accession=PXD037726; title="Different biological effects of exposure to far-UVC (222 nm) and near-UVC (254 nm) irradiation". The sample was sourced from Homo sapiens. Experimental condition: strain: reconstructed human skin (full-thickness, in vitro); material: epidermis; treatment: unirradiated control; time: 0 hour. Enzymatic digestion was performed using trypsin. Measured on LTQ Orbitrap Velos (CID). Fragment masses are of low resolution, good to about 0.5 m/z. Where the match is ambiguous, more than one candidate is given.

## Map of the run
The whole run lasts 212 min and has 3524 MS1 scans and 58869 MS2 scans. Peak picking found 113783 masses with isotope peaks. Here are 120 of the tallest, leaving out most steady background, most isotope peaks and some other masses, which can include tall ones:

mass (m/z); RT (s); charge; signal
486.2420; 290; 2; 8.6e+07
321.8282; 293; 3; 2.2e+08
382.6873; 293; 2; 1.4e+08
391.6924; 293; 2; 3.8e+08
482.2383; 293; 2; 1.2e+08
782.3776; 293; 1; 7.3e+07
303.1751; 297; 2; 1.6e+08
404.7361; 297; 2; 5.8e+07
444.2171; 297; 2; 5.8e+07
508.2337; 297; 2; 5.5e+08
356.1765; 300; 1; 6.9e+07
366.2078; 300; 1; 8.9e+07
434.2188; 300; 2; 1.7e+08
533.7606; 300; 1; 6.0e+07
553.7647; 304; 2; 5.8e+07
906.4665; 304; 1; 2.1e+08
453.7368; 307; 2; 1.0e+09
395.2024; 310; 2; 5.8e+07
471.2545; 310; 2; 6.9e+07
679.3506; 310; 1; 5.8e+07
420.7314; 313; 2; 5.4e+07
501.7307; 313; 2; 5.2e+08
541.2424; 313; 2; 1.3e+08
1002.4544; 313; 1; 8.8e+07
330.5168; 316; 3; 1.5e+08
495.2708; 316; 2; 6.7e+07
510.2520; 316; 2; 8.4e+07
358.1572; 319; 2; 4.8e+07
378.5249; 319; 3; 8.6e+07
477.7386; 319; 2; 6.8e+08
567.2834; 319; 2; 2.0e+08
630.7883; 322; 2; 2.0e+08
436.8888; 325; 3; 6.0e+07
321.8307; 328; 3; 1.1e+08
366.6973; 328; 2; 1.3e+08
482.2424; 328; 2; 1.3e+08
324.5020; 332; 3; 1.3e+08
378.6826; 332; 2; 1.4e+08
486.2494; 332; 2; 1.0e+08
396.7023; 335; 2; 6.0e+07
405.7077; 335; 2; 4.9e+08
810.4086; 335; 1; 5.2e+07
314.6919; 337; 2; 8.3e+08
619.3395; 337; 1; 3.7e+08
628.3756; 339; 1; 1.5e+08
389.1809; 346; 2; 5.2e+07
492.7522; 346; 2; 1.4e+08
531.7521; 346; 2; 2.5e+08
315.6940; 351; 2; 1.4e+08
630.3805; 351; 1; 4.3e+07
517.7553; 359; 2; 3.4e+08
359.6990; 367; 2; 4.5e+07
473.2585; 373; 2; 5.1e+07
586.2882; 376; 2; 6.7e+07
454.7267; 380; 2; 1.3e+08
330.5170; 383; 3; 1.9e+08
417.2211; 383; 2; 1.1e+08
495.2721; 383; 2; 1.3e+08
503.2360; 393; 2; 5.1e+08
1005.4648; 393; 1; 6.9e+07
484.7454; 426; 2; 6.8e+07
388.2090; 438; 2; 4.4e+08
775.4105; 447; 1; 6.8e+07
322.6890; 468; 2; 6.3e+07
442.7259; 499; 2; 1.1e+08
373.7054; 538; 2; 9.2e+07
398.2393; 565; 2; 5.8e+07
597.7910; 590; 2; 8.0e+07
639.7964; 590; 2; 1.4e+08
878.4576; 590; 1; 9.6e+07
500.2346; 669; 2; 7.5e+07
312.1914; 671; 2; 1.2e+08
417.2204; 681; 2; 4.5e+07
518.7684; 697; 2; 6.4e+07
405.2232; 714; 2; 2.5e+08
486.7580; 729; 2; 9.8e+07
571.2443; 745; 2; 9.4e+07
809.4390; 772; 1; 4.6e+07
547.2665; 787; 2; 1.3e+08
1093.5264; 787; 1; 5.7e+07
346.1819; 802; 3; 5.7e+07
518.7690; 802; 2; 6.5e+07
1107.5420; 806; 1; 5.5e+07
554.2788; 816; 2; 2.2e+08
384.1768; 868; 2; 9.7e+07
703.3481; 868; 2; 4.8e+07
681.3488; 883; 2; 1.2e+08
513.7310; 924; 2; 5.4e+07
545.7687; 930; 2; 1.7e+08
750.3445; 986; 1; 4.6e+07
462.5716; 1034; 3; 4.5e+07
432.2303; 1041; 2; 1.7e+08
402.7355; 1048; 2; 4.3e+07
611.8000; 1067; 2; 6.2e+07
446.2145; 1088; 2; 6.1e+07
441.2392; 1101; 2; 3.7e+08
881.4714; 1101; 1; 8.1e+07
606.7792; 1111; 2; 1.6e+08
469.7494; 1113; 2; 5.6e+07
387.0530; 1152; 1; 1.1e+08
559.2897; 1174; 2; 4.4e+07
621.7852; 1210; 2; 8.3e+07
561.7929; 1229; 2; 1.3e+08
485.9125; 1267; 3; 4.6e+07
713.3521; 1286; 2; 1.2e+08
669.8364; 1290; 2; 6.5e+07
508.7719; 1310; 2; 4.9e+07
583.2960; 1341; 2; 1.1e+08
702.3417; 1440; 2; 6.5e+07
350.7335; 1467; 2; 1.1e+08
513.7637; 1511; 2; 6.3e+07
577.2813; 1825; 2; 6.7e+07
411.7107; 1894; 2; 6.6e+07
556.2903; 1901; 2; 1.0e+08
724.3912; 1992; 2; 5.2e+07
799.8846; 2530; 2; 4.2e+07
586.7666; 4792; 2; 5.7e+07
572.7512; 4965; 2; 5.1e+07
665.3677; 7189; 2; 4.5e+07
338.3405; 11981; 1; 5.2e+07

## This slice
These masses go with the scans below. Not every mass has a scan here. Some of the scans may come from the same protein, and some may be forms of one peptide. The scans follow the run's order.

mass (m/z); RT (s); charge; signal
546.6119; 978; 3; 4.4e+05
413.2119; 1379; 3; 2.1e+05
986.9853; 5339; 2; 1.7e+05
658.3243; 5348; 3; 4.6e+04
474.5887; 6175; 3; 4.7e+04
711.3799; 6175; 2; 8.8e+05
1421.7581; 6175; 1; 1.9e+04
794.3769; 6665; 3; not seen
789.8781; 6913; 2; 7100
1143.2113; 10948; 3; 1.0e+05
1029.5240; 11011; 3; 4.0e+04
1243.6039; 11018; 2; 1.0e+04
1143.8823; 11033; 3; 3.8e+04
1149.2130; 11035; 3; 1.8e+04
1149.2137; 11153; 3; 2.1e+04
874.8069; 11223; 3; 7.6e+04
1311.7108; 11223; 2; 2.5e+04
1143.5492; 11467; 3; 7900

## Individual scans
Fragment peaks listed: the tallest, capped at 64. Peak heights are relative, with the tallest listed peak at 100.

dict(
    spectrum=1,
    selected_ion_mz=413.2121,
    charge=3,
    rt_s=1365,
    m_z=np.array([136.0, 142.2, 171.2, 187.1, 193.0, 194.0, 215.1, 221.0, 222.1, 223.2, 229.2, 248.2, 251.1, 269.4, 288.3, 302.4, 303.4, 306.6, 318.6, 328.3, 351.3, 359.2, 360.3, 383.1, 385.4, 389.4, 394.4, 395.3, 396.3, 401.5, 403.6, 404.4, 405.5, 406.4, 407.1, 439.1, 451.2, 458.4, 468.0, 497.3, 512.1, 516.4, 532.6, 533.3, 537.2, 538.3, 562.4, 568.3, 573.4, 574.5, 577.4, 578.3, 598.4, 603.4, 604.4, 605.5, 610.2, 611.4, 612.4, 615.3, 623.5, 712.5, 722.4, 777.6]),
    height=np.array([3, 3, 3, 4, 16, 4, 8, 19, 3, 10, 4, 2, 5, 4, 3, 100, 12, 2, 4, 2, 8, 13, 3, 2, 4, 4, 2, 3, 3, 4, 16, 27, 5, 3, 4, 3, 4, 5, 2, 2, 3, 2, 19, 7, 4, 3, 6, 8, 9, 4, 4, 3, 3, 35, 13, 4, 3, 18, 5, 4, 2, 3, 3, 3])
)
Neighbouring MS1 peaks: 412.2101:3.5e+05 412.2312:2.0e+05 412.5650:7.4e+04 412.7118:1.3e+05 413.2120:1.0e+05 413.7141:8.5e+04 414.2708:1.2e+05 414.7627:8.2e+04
Fragment matches: b12^2+ 532.6
Putative peptide: TDLVFGSGSAAGR
Match confidence: 0.60
Next best: -

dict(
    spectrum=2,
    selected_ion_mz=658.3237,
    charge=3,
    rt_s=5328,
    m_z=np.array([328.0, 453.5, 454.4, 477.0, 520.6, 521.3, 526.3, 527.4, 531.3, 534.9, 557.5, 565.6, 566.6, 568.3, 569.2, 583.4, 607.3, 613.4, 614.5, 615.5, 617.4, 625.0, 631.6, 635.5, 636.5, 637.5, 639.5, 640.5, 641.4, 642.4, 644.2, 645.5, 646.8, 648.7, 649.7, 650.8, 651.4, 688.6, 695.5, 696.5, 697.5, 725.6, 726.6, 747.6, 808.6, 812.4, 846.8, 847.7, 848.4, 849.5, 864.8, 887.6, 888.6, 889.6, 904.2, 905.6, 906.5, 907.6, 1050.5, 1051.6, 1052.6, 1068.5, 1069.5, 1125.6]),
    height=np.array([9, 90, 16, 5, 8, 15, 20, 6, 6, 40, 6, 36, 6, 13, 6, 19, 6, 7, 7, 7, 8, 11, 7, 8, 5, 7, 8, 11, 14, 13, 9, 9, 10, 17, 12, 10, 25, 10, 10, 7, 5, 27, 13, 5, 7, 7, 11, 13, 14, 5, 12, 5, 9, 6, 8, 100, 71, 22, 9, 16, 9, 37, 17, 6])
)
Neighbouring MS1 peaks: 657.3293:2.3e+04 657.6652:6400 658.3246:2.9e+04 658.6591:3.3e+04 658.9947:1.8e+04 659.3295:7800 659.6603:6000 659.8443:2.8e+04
Fragment matches: y6 695.5 | y8 905.6 | y10 1125.6 | b8 848.4 | b10 1068.5 | b11^2+ 583.4 | y9-NH3 1051.6 | b7-H2O 644.2 | b9^2+ or y8^2+ 453.5 | b10^2+ or y9^2+ 534.9 | y9-H2O or b10-H2O 1050.5 | y8 isotope 906.5 | y9-NH3 isotope 1052.6 | b10 isotope 1069.5
Putative peptide: FQAGNGSWGYPIYNGTLK
Match confidence: 0.90
Next best: -

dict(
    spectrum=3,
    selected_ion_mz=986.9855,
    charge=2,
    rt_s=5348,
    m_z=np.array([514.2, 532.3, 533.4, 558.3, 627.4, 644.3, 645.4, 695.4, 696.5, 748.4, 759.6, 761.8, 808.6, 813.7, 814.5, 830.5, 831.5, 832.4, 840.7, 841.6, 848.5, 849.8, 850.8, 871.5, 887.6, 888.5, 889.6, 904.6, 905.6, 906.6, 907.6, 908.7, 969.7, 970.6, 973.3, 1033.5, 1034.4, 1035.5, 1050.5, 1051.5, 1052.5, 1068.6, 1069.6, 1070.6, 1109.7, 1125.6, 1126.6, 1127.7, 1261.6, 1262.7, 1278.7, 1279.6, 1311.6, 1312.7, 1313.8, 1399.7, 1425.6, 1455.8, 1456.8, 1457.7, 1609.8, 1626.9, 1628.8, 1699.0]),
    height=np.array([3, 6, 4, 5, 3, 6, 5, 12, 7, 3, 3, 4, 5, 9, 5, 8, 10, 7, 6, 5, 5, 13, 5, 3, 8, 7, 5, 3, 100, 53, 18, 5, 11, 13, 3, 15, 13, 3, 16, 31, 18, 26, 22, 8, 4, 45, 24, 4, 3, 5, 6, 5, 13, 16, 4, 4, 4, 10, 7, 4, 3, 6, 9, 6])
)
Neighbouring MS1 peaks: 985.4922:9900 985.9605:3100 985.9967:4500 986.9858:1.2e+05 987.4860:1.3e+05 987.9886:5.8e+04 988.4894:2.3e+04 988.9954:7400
Same neutral mass as scan 2, at another charge and at about the same time. Recurring here: that scan's b8, y6, y8 and y10.
Fragment matches: y5 532.3 | y6 695.4 | y7 808.6 | y8 905.6 | y10 1125.6 | y11 1311.6 | y13 1455.8 | y15 1626.9 | y16^2+ 849.8 | b8 848.5 | b12 1278.7 | y15-NH3 1609.8 | b6-NH3 558.3 | b7-H2O 644.3 | b8-H2O 830.5 | b8-NH3 831.5 | b12-NH3 1261.6 | b10-H2O or y9-H2O 1050.5 | b10-NH3 or y9-NH3 1051.5 | y9 or b10 1068.6 | b8-NH3 isotope 832.4 | y8 isotope 906.6 | y10 isotope 1126.6 | b12 isotope 1279.6 | y13 isotope 1456.8
Putative peptide: FQAGNGSWGYPIYNGTLK
Match confidence: 0.99
Next best: -

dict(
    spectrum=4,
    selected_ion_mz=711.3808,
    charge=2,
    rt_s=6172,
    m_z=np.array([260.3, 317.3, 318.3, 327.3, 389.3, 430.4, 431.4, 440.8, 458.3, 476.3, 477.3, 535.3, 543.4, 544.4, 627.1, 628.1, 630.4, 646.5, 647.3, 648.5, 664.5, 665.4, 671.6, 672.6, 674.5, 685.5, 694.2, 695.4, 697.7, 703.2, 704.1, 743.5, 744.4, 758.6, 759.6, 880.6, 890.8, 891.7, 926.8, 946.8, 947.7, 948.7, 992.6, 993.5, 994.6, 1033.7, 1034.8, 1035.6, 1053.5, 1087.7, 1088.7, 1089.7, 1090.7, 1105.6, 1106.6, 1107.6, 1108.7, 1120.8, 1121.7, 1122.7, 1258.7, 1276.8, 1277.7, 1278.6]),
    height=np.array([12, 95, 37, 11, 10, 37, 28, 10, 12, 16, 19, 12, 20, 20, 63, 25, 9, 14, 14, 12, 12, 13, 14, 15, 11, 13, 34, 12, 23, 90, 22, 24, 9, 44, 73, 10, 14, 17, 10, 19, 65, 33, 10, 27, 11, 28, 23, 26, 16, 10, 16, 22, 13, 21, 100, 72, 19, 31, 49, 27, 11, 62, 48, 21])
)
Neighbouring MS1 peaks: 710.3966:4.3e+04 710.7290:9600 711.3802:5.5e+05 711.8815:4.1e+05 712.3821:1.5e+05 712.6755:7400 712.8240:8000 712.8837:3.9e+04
Fragment matches: y2 260.3 | y3 317.3 | y4 430.4 | y5 543.4 | y6 671.6 | y7 758.6 | y10 1033.7 | y11 1120.8 | b4 389.3 | b5 476.3 | b7 664.5 | b10 992.6 | b11 1105.6 | b5-H2O 458.3 | b11-H2O 1087.7 | b11-NH3 1088.7 | b13-NH3 1258.7 | y10 isotope 1034.8
Putative peptide: GLMSSGMSQLIGLK
Match confidence: 0.99
Next best: -

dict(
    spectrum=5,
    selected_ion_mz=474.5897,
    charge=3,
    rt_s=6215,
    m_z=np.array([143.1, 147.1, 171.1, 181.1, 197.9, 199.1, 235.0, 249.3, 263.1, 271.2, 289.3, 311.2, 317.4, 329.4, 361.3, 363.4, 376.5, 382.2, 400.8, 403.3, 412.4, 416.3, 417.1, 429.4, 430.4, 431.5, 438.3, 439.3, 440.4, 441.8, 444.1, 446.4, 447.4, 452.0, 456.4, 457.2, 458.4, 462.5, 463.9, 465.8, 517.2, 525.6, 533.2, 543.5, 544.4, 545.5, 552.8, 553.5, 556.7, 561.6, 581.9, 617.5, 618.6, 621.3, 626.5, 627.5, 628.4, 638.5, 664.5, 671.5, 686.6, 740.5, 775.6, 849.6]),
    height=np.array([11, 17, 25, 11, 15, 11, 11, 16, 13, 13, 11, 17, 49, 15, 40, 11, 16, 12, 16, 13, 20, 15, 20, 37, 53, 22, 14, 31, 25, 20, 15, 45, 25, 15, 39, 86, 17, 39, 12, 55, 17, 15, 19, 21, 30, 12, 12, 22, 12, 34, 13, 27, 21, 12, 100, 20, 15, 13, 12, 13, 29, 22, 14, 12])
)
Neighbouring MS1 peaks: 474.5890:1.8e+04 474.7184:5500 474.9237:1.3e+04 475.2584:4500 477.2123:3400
The same neutral mass as scan 4, at another charge. Recurring here: that scan's y3, y4, y5 and y6.
Fragment matches: y1 147.1 | y3 317.4 | y4 430.4 | y5 543.5 | y6 671.5 | y12^2+ 626.5 | b2 171.1 | b6 533.2 | b8^2+ 376.5 | b11^2+ 553.5 | b12^2+ 581.9 | b13^2+ 638.5 | y4-H2O 412.4 | b11-H2O^2+ 544.4 | a2 143.1
Putative peptide: GLMSSGMSQLIGLK
Match confidence: 0.99
Next best: -

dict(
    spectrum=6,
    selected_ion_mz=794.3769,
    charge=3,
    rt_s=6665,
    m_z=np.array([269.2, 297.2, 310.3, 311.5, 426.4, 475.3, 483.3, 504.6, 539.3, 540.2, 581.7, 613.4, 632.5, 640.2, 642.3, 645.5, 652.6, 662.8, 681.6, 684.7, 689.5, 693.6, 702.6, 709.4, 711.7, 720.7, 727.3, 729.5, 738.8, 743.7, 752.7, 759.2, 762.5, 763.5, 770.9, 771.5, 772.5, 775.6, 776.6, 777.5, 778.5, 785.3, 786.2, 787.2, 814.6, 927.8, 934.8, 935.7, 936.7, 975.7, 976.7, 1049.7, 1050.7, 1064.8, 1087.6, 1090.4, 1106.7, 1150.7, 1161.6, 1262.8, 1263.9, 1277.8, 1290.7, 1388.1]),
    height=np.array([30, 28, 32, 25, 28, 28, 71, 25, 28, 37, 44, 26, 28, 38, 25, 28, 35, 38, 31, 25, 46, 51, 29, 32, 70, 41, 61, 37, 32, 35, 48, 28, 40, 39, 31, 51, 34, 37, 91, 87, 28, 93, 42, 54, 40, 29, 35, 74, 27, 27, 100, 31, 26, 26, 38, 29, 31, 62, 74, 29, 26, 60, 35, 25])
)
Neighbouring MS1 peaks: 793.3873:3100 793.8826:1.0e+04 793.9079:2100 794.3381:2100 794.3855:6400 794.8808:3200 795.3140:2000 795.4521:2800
Fragment matches: y12^2+ 632.5 | y14^2+ 738.8 | y21^2+ 1090.4 | b15^2+ 776.6 | y7 or b7-H2O 759.2
Putative peptide: DSSLTC(cam)LAGNVSAC(cam)DAPILSSSR
Match confidence: 0.75
Next best: -

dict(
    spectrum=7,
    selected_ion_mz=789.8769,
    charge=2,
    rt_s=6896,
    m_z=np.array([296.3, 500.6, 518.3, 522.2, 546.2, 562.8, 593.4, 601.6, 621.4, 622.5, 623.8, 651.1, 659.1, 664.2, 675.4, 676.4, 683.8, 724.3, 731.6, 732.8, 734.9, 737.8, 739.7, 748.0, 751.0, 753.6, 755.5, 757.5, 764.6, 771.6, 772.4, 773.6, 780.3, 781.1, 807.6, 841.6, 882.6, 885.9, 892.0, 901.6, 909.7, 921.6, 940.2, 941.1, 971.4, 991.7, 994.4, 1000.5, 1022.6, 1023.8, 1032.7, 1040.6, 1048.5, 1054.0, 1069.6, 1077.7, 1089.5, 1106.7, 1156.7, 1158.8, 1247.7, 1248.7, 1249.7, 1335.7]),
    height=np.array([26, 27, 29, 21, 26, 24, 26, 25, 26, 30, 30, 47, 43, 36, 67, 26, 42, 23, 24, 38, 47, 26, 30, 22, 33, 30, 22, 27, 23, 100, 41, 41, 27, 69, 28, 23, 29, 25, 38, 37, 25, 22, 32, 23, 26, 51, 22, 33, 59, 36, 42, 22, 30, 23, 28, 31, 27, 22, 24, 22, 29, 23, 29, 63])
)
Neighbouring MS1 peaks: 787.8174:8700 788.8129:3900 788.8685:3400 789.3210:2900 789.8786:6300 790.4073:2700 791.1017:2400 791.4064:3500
Fragment matches: y5 621.4 | y8 991.7 | b9 1089.5 | b11 1335.7 | b7-NH3 755.5 | p-H2O^2+ 781.1
Putative peptide: MNTLQAIWMMDPK
Match confidence: 0.99
Next best: -

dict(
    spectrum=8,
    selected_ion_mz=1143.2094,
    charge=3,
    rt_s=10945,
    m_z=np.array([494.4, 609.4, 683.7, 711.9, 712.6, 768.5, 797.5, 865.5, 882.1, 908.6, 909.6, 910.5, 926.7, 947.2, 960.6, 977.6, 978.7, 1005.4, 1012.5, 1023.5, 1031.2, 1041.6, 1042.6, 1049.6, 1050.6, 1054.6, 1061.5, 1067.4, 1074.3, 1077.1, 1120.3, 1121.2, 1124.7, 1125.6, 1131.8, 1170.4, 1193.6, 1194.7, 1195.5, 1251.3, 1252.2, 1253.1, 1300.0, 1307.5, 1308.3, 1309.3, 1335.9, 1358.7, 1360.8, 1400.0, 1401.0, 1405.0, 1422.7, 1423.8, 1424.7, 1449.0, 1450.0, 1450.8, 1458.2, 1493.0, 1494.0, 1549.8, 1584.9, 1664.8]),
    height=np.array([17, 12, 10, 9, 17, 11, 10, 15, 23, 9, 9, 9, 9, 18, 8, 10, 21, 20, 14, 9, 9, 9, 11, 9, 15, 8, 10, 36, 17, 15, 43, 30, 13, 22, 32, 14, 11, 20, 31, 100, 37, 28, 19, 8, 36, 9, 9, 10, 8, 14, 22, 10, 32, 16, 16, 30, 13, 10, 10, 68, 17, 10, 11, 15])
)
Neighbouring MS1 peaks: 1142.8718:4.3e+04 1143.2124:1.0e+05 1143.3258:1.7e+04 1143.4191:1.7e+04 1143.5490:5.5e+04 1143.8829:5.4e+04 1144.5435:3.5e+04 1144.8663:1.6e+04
Fragment matches: y4 494.4 | y5 609.4 | y8 977.6 | y9 1124.7 | y10 1195.5 | y13 1422.7 | y13^2+ 711.9 | y14^2+ 768.5 | y16^2+ 882.1 | y18^2+ 1012.5 | y20^2+ 1120.3 | y21^2+ 1193.6 | y22^2+ 1251.3 | y23^2+ 1307.5 | y26^2+ 1449.0 | y27^2+ 1493.0 | y28^2+ 1549.8 | y29^3+ 1067.4 | b10 1042.6 | b17^2+ 947.2 | b29^2+ 1584.9 | b9-NH3 910.5 | y13 isotope 1423.8
Putative peptide: LDTNSDGQ(-nh3)LDFSEFLNLIGGLAM(ox)AC(cam)HDSFLK
Match confidence: 0.60
Next best: -

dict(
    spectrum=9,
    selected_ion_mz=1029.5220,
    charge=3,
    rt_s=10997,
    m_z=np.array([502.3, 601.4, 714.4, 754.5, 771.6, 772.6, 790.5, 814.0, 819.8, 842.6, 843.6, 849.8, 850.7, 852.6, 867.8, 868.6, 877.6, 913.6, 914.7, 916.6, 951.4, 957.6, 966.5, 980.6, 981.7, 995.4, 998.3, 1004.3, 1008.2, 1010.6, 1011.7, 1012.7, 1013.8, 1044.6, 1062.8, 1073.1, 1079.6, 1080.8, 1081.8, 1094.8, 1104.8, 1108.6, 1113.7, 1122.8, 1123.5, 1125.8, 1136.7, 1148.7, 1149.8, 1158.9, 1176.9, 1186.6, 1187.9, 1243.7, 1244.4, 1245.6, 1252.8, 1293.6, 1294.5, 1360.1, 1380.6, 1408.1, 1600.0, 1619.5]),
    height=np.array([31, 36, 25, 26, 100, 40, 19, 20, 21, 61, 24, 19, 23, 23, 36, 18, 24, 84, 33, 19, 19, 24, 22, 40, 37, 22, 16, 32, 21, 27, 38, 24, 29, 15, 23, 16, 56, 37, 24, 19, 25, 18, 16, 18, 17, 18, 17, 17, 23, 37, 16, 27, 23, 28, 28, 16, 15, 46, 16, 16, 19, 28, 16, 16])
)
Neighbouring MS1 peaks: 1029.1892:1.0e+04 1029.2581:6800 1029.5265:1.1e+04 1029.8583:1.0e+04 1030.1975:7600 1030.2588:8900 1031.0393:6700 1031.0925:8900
Fragment matches: y4 502.3 | y5 601.4 | y6 714.4 | y7 771.6 | y8 842.6 | y9 913.6 | y18^2+ 1004.3 | b8 754.5 | b9 867.8 | b10 980.6 | b11 1079.6 | b15 1600.0 | b18^2+ 957.6 | b21^2+ 1123.5 | b22^2+ 1158.9 | b24^2+ 1243.7 | b25^2+ 1293.6 | b22-H2O^2+ 1149.8 | y7 isotope 772.6 | y8 isotope 843.6 | b9 isotope 868.6 | y9 isotope 914.7
Putative peptide: ASEPGLAQLLVDQ(deam)IYENAM(ox)IAAGLVDDPR
Match confidence: 0.45
Next best: ASEPGLAQLLVDQIYEN(deam)AM(ox)IAAGLVDDPR (confidence 0.35)

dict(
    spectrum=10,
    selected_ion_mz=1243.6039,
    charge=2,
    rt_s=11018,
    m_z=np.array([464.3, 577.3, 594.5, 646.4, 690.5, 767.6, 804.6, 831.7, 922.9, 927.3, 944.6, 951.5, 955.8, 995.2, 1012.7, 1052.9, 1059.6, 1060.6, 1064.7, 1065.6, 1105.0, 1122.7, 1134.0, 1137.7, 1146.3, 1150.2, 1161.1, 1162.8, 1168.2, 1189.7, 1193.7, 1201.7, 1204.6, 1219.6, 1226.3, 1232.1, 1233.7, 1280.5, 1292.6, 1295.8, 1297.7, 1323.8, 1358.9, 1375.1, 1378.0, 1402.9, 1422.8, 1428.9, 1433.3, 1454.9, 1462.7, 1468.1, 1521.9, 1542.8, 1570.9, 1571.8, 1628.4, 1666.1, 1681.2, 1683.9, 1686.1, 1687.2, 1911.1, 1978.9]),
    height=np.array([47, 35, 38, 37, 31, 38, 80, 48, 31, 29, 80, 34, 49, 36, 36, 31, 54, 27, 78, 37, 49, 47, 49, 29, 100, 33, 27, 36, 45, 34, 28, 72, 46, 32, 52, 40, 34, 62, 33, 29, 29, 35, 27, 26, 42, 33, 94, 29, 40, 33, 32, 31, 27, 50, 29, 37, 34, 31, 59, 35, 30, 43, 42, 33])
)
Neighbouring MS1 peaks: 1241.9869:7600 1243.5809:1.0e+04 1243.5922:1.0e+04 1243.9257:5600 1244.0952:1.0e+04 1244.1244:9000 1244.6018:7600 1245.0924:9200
Fragment matches: y5 464.3 | y6 577.3 | y7 690.5 | y8 804.6 | y10 1064.7 | y11 1193.7 | y12 1280.5 | y14 1542.8 | b6 646.4 | b8 831.7 | b9 944.6 | b10 1059.6 | b13 1422.8 | b9-NH3 927.3 | b10 isotope 1060.6 | y10 isotope 1065.6
Putative peptide: LDTNSDGQLDFSEFLNLIGGLAM(ox)
Match confidence: 0.99
Next best: -

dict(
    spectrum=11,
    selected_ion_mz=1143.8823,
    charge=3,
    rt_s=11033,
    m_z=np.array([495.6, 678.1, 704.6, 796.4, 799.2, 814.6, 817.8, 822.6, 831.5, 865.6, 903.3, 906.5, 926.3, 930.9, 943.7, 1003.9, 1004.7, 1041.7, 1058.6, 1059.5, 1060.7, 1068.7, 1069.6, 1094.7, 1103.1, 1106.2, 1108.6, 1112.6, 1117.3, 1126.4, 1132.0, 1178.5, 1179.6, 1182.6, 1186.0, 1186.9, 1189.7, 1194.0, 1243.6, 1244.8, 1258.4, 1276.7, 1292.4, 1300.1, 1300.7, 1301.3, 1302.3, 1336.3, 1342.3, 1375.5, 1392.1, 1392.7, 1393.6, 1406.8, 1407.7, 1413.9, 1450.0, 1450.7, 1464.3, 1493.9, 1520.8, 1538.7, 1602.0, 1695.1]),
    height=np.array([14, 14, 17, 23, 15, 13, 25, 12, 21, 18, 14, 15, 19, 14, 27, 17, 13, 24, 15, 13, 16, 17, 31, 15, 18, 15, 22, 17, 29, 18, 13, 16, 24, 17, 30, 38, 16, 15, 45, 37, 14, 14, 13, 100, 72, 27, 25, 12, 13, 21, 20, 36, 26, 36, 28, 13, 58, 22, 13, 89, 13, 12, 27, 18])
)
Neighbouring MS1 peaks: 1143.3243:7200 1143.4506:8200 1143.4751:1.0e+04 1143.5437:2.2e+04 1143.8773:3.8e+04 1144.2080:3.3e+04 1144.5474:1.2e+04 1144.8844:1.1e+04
Fragment matches: y7 906.5 | y9 1108.6 | y10 1179.6 | y13 1406.8 | y20^2+ 1112.6 | y21^2+ 1186.0 | y22^2+ 1243.6 | y23^2+ 1300.1 | y25^2+ 1392.7 | y26^2+ 1450.0 | y27^2+ 1493.9 | b8 831.5 | b21^2+ 1126.4 | b11-NH3 1189.7 | b12-NH3 1276.7 | b21-H2O^2+ 1117.3 | y13 isotope 1407.7
Putative peptide: LDTNSDGQLDFSEFLN(deam)LIGGLAMAC(cam)HDSFLK
Match confidence: 0.60
Next best: -

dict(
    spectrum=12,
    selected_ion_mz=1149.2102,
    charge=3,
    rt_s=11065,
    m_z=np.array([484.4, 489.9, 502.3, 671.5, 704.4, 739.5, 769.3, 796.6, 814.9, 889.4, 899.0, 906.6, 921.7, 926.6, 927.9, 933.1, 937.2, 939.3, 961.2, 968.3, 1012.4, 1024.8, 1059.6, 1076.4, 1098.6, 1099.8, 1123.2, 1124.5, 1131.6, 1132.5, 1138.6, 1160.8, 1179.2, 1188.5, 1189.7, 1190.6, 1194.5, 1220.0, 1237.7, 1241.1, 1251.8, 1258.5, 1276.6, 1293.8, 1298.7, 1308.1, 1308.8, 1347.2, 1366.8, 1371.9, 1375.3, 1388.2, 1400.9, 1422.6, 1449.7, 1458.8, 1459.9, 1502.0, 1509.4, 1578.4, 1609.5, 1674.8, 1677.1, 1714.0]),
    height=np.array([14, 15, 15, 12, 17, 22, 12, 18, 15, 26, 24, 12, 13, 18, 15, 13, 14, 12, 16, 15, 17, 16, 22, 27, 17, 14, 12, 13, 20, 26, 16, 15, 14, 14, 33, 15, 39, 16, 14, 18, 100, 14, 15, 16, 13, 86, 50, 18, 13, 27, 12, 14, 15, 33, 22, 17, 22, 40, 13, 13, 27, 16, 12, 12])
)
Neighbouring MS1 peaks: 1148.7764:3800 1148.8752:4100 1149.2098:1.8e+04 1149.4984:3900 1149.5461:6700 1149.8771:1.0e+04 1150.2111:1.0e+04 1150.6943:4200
Fragment matches: y7 906.6 | y9 1124.5 | y17^2+ 939.3 | y21^2+ 1194.5 | y21^3+ 796.6 | y22^2+ 1251.8 | y23^2+ 1308.1 | y25^2+ 1400.9 | y27^2+ 1502.0 | y29^2+ 1609.5 | b10 1059.6 | b12 1293.8 | y7-NH3 889.4 | b11-H2O 1188.5 | b18^2+ or y18^2+ 1012.4 | y13 or b13 1422.6
Putative peptide: LDTNSDGQLDFSEFLN(deam)LIGGLAM(ox)AC(cam)HDSFLK
Match confidence: 0.65
Next best: -

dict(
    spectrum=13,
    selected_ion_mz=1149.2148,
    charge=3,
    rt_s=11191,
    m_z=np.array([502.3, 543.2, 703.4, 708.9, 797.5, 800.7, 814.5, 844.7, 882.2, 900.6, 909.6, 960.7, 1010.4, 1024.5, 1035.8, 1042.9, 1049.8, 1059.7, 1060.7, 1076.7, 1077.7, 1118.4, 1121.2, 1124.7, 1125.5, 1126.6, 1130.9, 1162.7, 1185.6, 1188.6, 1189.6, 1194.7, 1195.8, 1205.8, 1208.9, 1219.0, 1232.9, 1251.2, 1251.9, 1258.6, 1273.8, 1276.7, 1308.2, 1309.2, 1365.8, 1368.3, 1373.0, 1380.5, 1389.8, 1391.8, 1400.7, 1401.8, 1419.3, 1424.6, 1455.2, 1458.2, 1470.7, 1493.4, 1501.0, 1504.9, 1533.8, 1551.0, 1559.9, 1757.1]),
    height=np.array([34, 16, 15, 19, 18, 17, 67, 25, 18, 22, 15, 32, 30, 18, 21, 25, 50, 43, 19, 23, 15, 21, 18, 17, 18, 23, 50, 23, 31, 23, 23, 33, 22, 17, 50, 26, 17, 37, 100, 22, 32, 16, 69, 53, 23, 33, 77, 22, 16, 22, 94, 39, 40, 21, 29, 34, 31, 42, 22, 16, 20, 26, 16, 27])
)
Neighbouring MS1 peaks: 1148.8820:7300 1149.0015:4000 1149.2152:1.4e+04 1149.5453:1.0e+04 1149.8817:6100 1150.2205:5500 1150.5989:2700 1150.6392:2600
Fragment matches: y9 1124.7 | y12 1365.8 | y16^2+ 882.2 | y19^2+ 1076.7 | y22^2+ 1251.2 | y27^2+ 1501.0 | b7 703.4 | b21^2+ 1125.5 | b11-H2O 1188.6
Putative peptide: LDTNSDGQLDFSEFLNLIGGLAM(ox)AC(cam)HDSFLK as its M+1 isotope
Match confidence: 0.40
Next best: LDTNSDGQ(deam)LDFSEFLNLIGGLAM(ox)AC(cam)HDSFLK (confidence 0.20); LDTNSDGQLDFSEFLN(deam)LIGGLAM(ox)AC(cam)HDSFLK (confidence 0.15)

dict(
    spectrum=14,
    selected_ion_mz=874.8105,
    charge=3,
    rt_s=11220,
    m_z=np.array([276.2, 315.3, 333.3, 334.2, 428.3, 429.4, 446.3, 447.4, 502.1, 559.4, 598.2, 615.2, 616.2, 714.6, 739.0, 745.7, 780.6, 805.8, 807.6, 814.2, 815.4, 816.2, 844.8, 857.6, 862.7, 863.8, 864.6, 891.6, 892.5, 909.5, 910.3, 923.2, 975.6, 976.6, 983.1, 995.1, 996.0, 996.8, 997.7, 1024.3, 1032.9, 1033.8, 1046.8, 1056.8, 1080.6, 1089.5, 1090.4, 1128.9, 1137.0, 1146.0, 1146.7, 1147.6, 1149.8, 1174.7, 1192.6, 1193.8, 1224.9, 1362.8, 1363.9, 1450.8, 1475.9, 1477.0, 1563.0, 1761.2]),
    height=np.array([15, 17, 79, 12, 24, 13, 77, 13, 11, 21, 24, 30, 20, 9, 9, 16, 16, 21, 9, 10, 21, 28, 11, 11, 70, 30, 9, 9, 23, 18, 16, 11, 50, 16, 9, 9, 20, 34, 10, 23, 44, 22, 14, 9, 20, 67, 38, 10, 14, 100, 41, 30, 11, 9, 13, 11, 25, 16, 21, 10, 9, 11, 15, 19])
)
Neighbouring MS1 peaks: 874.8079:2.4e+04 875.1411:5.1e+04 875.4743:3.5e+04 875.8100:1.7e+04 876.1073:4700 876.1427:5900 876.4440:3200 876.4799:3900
Fragment matches: y2 276.2 | y3 333.3 | y4 446.3 | y5 559.4 | y8 862.7 | y9 975.6 | y10 1046.8 | y16^2+ 814.2 | y17^2+ 857.6 | y22^2+ 1146.7 | b5 502.1 | b6 615.2 | b11 1192.6 | b13 1362.8 | b14 1475.9 | b19^2+ 983.1 | b20^2+ 1032.9 | b21^2+ 1089.5 | b22^2+ 1146.0 | b24^2+ 1224.9 | y3-H2O 315.3 | y4-H2O 428.3 | b6-NH3 598.2 | b16-H2O^2+ 815.4 | b8 or b18^2+ 909.5 | y4 isotope 447.4 | y8 isotope 863.8 | y9 isotope 976.6
Putative peptide: TNDGNIFFSPVGILTAIGM(ox)VLLGTR
Match confidence: 0.99
Next best: -

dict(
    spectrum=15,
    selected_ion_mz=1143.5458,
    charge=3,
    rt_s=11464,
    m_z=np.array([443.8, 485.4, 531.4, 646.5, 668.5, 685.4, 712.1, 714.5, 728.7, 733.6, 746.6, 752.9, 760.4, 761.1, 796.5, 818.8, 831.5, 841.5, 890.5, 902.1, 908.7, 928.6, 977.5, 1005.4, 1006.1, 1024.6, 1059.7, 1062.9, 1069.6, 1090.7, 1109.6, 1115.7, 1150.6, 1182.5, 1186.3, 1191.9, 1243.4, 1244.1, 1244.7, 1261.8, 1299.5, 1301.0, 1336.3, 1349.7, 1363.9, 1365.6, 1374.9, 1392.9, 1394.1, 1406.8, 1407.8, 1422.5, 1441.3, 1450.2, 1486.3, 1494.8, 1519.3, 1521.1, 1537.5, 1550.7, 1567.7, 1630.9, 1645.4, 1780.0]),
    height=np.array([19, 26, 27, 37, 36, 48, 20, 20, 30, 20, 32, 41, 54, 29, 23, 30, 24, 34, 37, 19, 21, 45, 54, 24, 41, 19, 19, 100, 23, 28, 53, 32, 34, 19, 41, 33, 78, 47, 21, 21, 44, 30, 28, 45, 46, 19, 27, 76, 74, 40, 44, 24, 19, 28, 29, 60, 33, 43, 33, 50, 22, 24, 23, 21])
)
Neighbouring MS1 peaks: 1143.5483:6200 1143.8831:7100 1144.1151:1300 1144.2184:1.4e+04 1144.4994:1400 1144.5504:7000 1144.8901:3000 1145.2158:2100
Against scan 10, the neutral mass is about 942.42 Da heavier. Shared peaks include that scan's b6, b8 and b13. Shifted by that mass: scan 10's y5 to 1406.8 (y13 here).
Fragment matches: y6 746.6 | y8 977.5 | y12 1349.7 | y13 1406.8 | y22^2+ 1243.4 | y23^2+ 1299.5 | y24^2+ 1363.9 | y26^2+ 1450.2 | y28^2+ 1550.7 | b5 531.4 | b6 646.5 | b8 831.5 | b13 1422.5 | b13^2+ 712.1 | y9-H2O 1090.7 | b7-H2O 685.4 | b10 or y19-H2O^2+ 1059.7 | y13 isotope 1407.8
Putative peptide: LDTNSDGQLDFSEFLNLIGGLAMAC(cam)HDSFLK
Match confidence: 0.90
Next best: -

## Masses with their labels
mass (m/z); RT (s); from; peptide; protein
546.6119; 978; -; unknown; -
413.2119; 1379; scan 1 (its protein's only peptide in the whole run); TDLVFGSGSAAGR (uncertain); LENG9, if the peptide is right (rests on one peptide)
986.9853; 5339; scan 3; FQAGNGSWGYPIYNGTLK; PKP1
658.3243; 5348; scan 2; FQAGNGSWGYPIYNGTLK; PKP1
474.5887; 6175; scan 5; GLMSSGMSQLIGLK; PKP1
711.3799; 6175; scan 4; GLMSSGMSQLIGLK; PKP1
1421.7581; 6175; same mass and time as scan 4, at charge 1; GLMSSGMSQLIGLK; PKP1
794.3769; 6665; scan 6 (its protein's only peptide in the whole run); DSSLTC(cam)LAGNVSAC(cam)DAPILSSSR (uncertain); IL7R, if the peptide is right (rests on one peptide)
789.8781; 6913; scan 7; MNTLQAIWMMDPK; TRAP1
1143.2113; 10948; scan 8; LDTNSDGQ(-nh3)LDFSEFLNLIGGLAM(ox)AC(cam)HDSFLK (uncertain); S100A11, if the peptide is right
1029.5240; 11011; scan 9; ASEPGLAQLLVDQ(deam)IYENAM(ox)IAAGLVDDPR (only a guess); TRAP1, if the peptide is right
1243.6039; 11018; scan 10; LDTNSDGQLDFSEFLNLIGGLAM(ox); S100A11
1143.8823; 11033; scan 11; LDTNSDGQLDFSEFLN(deam)LIGGLAMAC(cam)HDSFLK (uncertain); S100A11, if the peptide is right
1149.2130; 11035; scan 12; LDTNSDGQLDFSEFLN(deam)LIGGLAM(ox)AC(cam)HDSFLK (uncertain); S100A11, if the peptide is right
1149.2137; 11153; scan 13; LDTNSDGQLDFSEFLNLIGGLAM(ox)AC(cam)HDSFLK as its M+1 isotope (only a guess); S100A11, if the peptide is right
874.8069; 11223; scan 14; TNDGNIFFSPVGILTAIGM(ox)VLLGTR; SERPINB13
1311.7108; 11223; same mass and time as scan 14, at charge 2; TNDGNIFFSPVGILTAIGM(ox)VLLGTR; SERPINB13
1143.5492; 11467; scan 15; LDTNSDGQLDFSEFLNLIGGLAMAC(cam)HDSFLK; S100A11

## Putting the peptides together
- Scans 2, 3, 4 and 5: 2 peptides of Plakophilin-1 (PKP1, Q13835). These scans cover residues 92-109 and 580-593 of its 747 residues.
- Scans 10 and 15: 2 peptides of Protein S100-A11 (S100A11, P31949). These scans cover residues 67-97 of its 105 residues. Scans 8, 11, 12 and 13 may belong here too.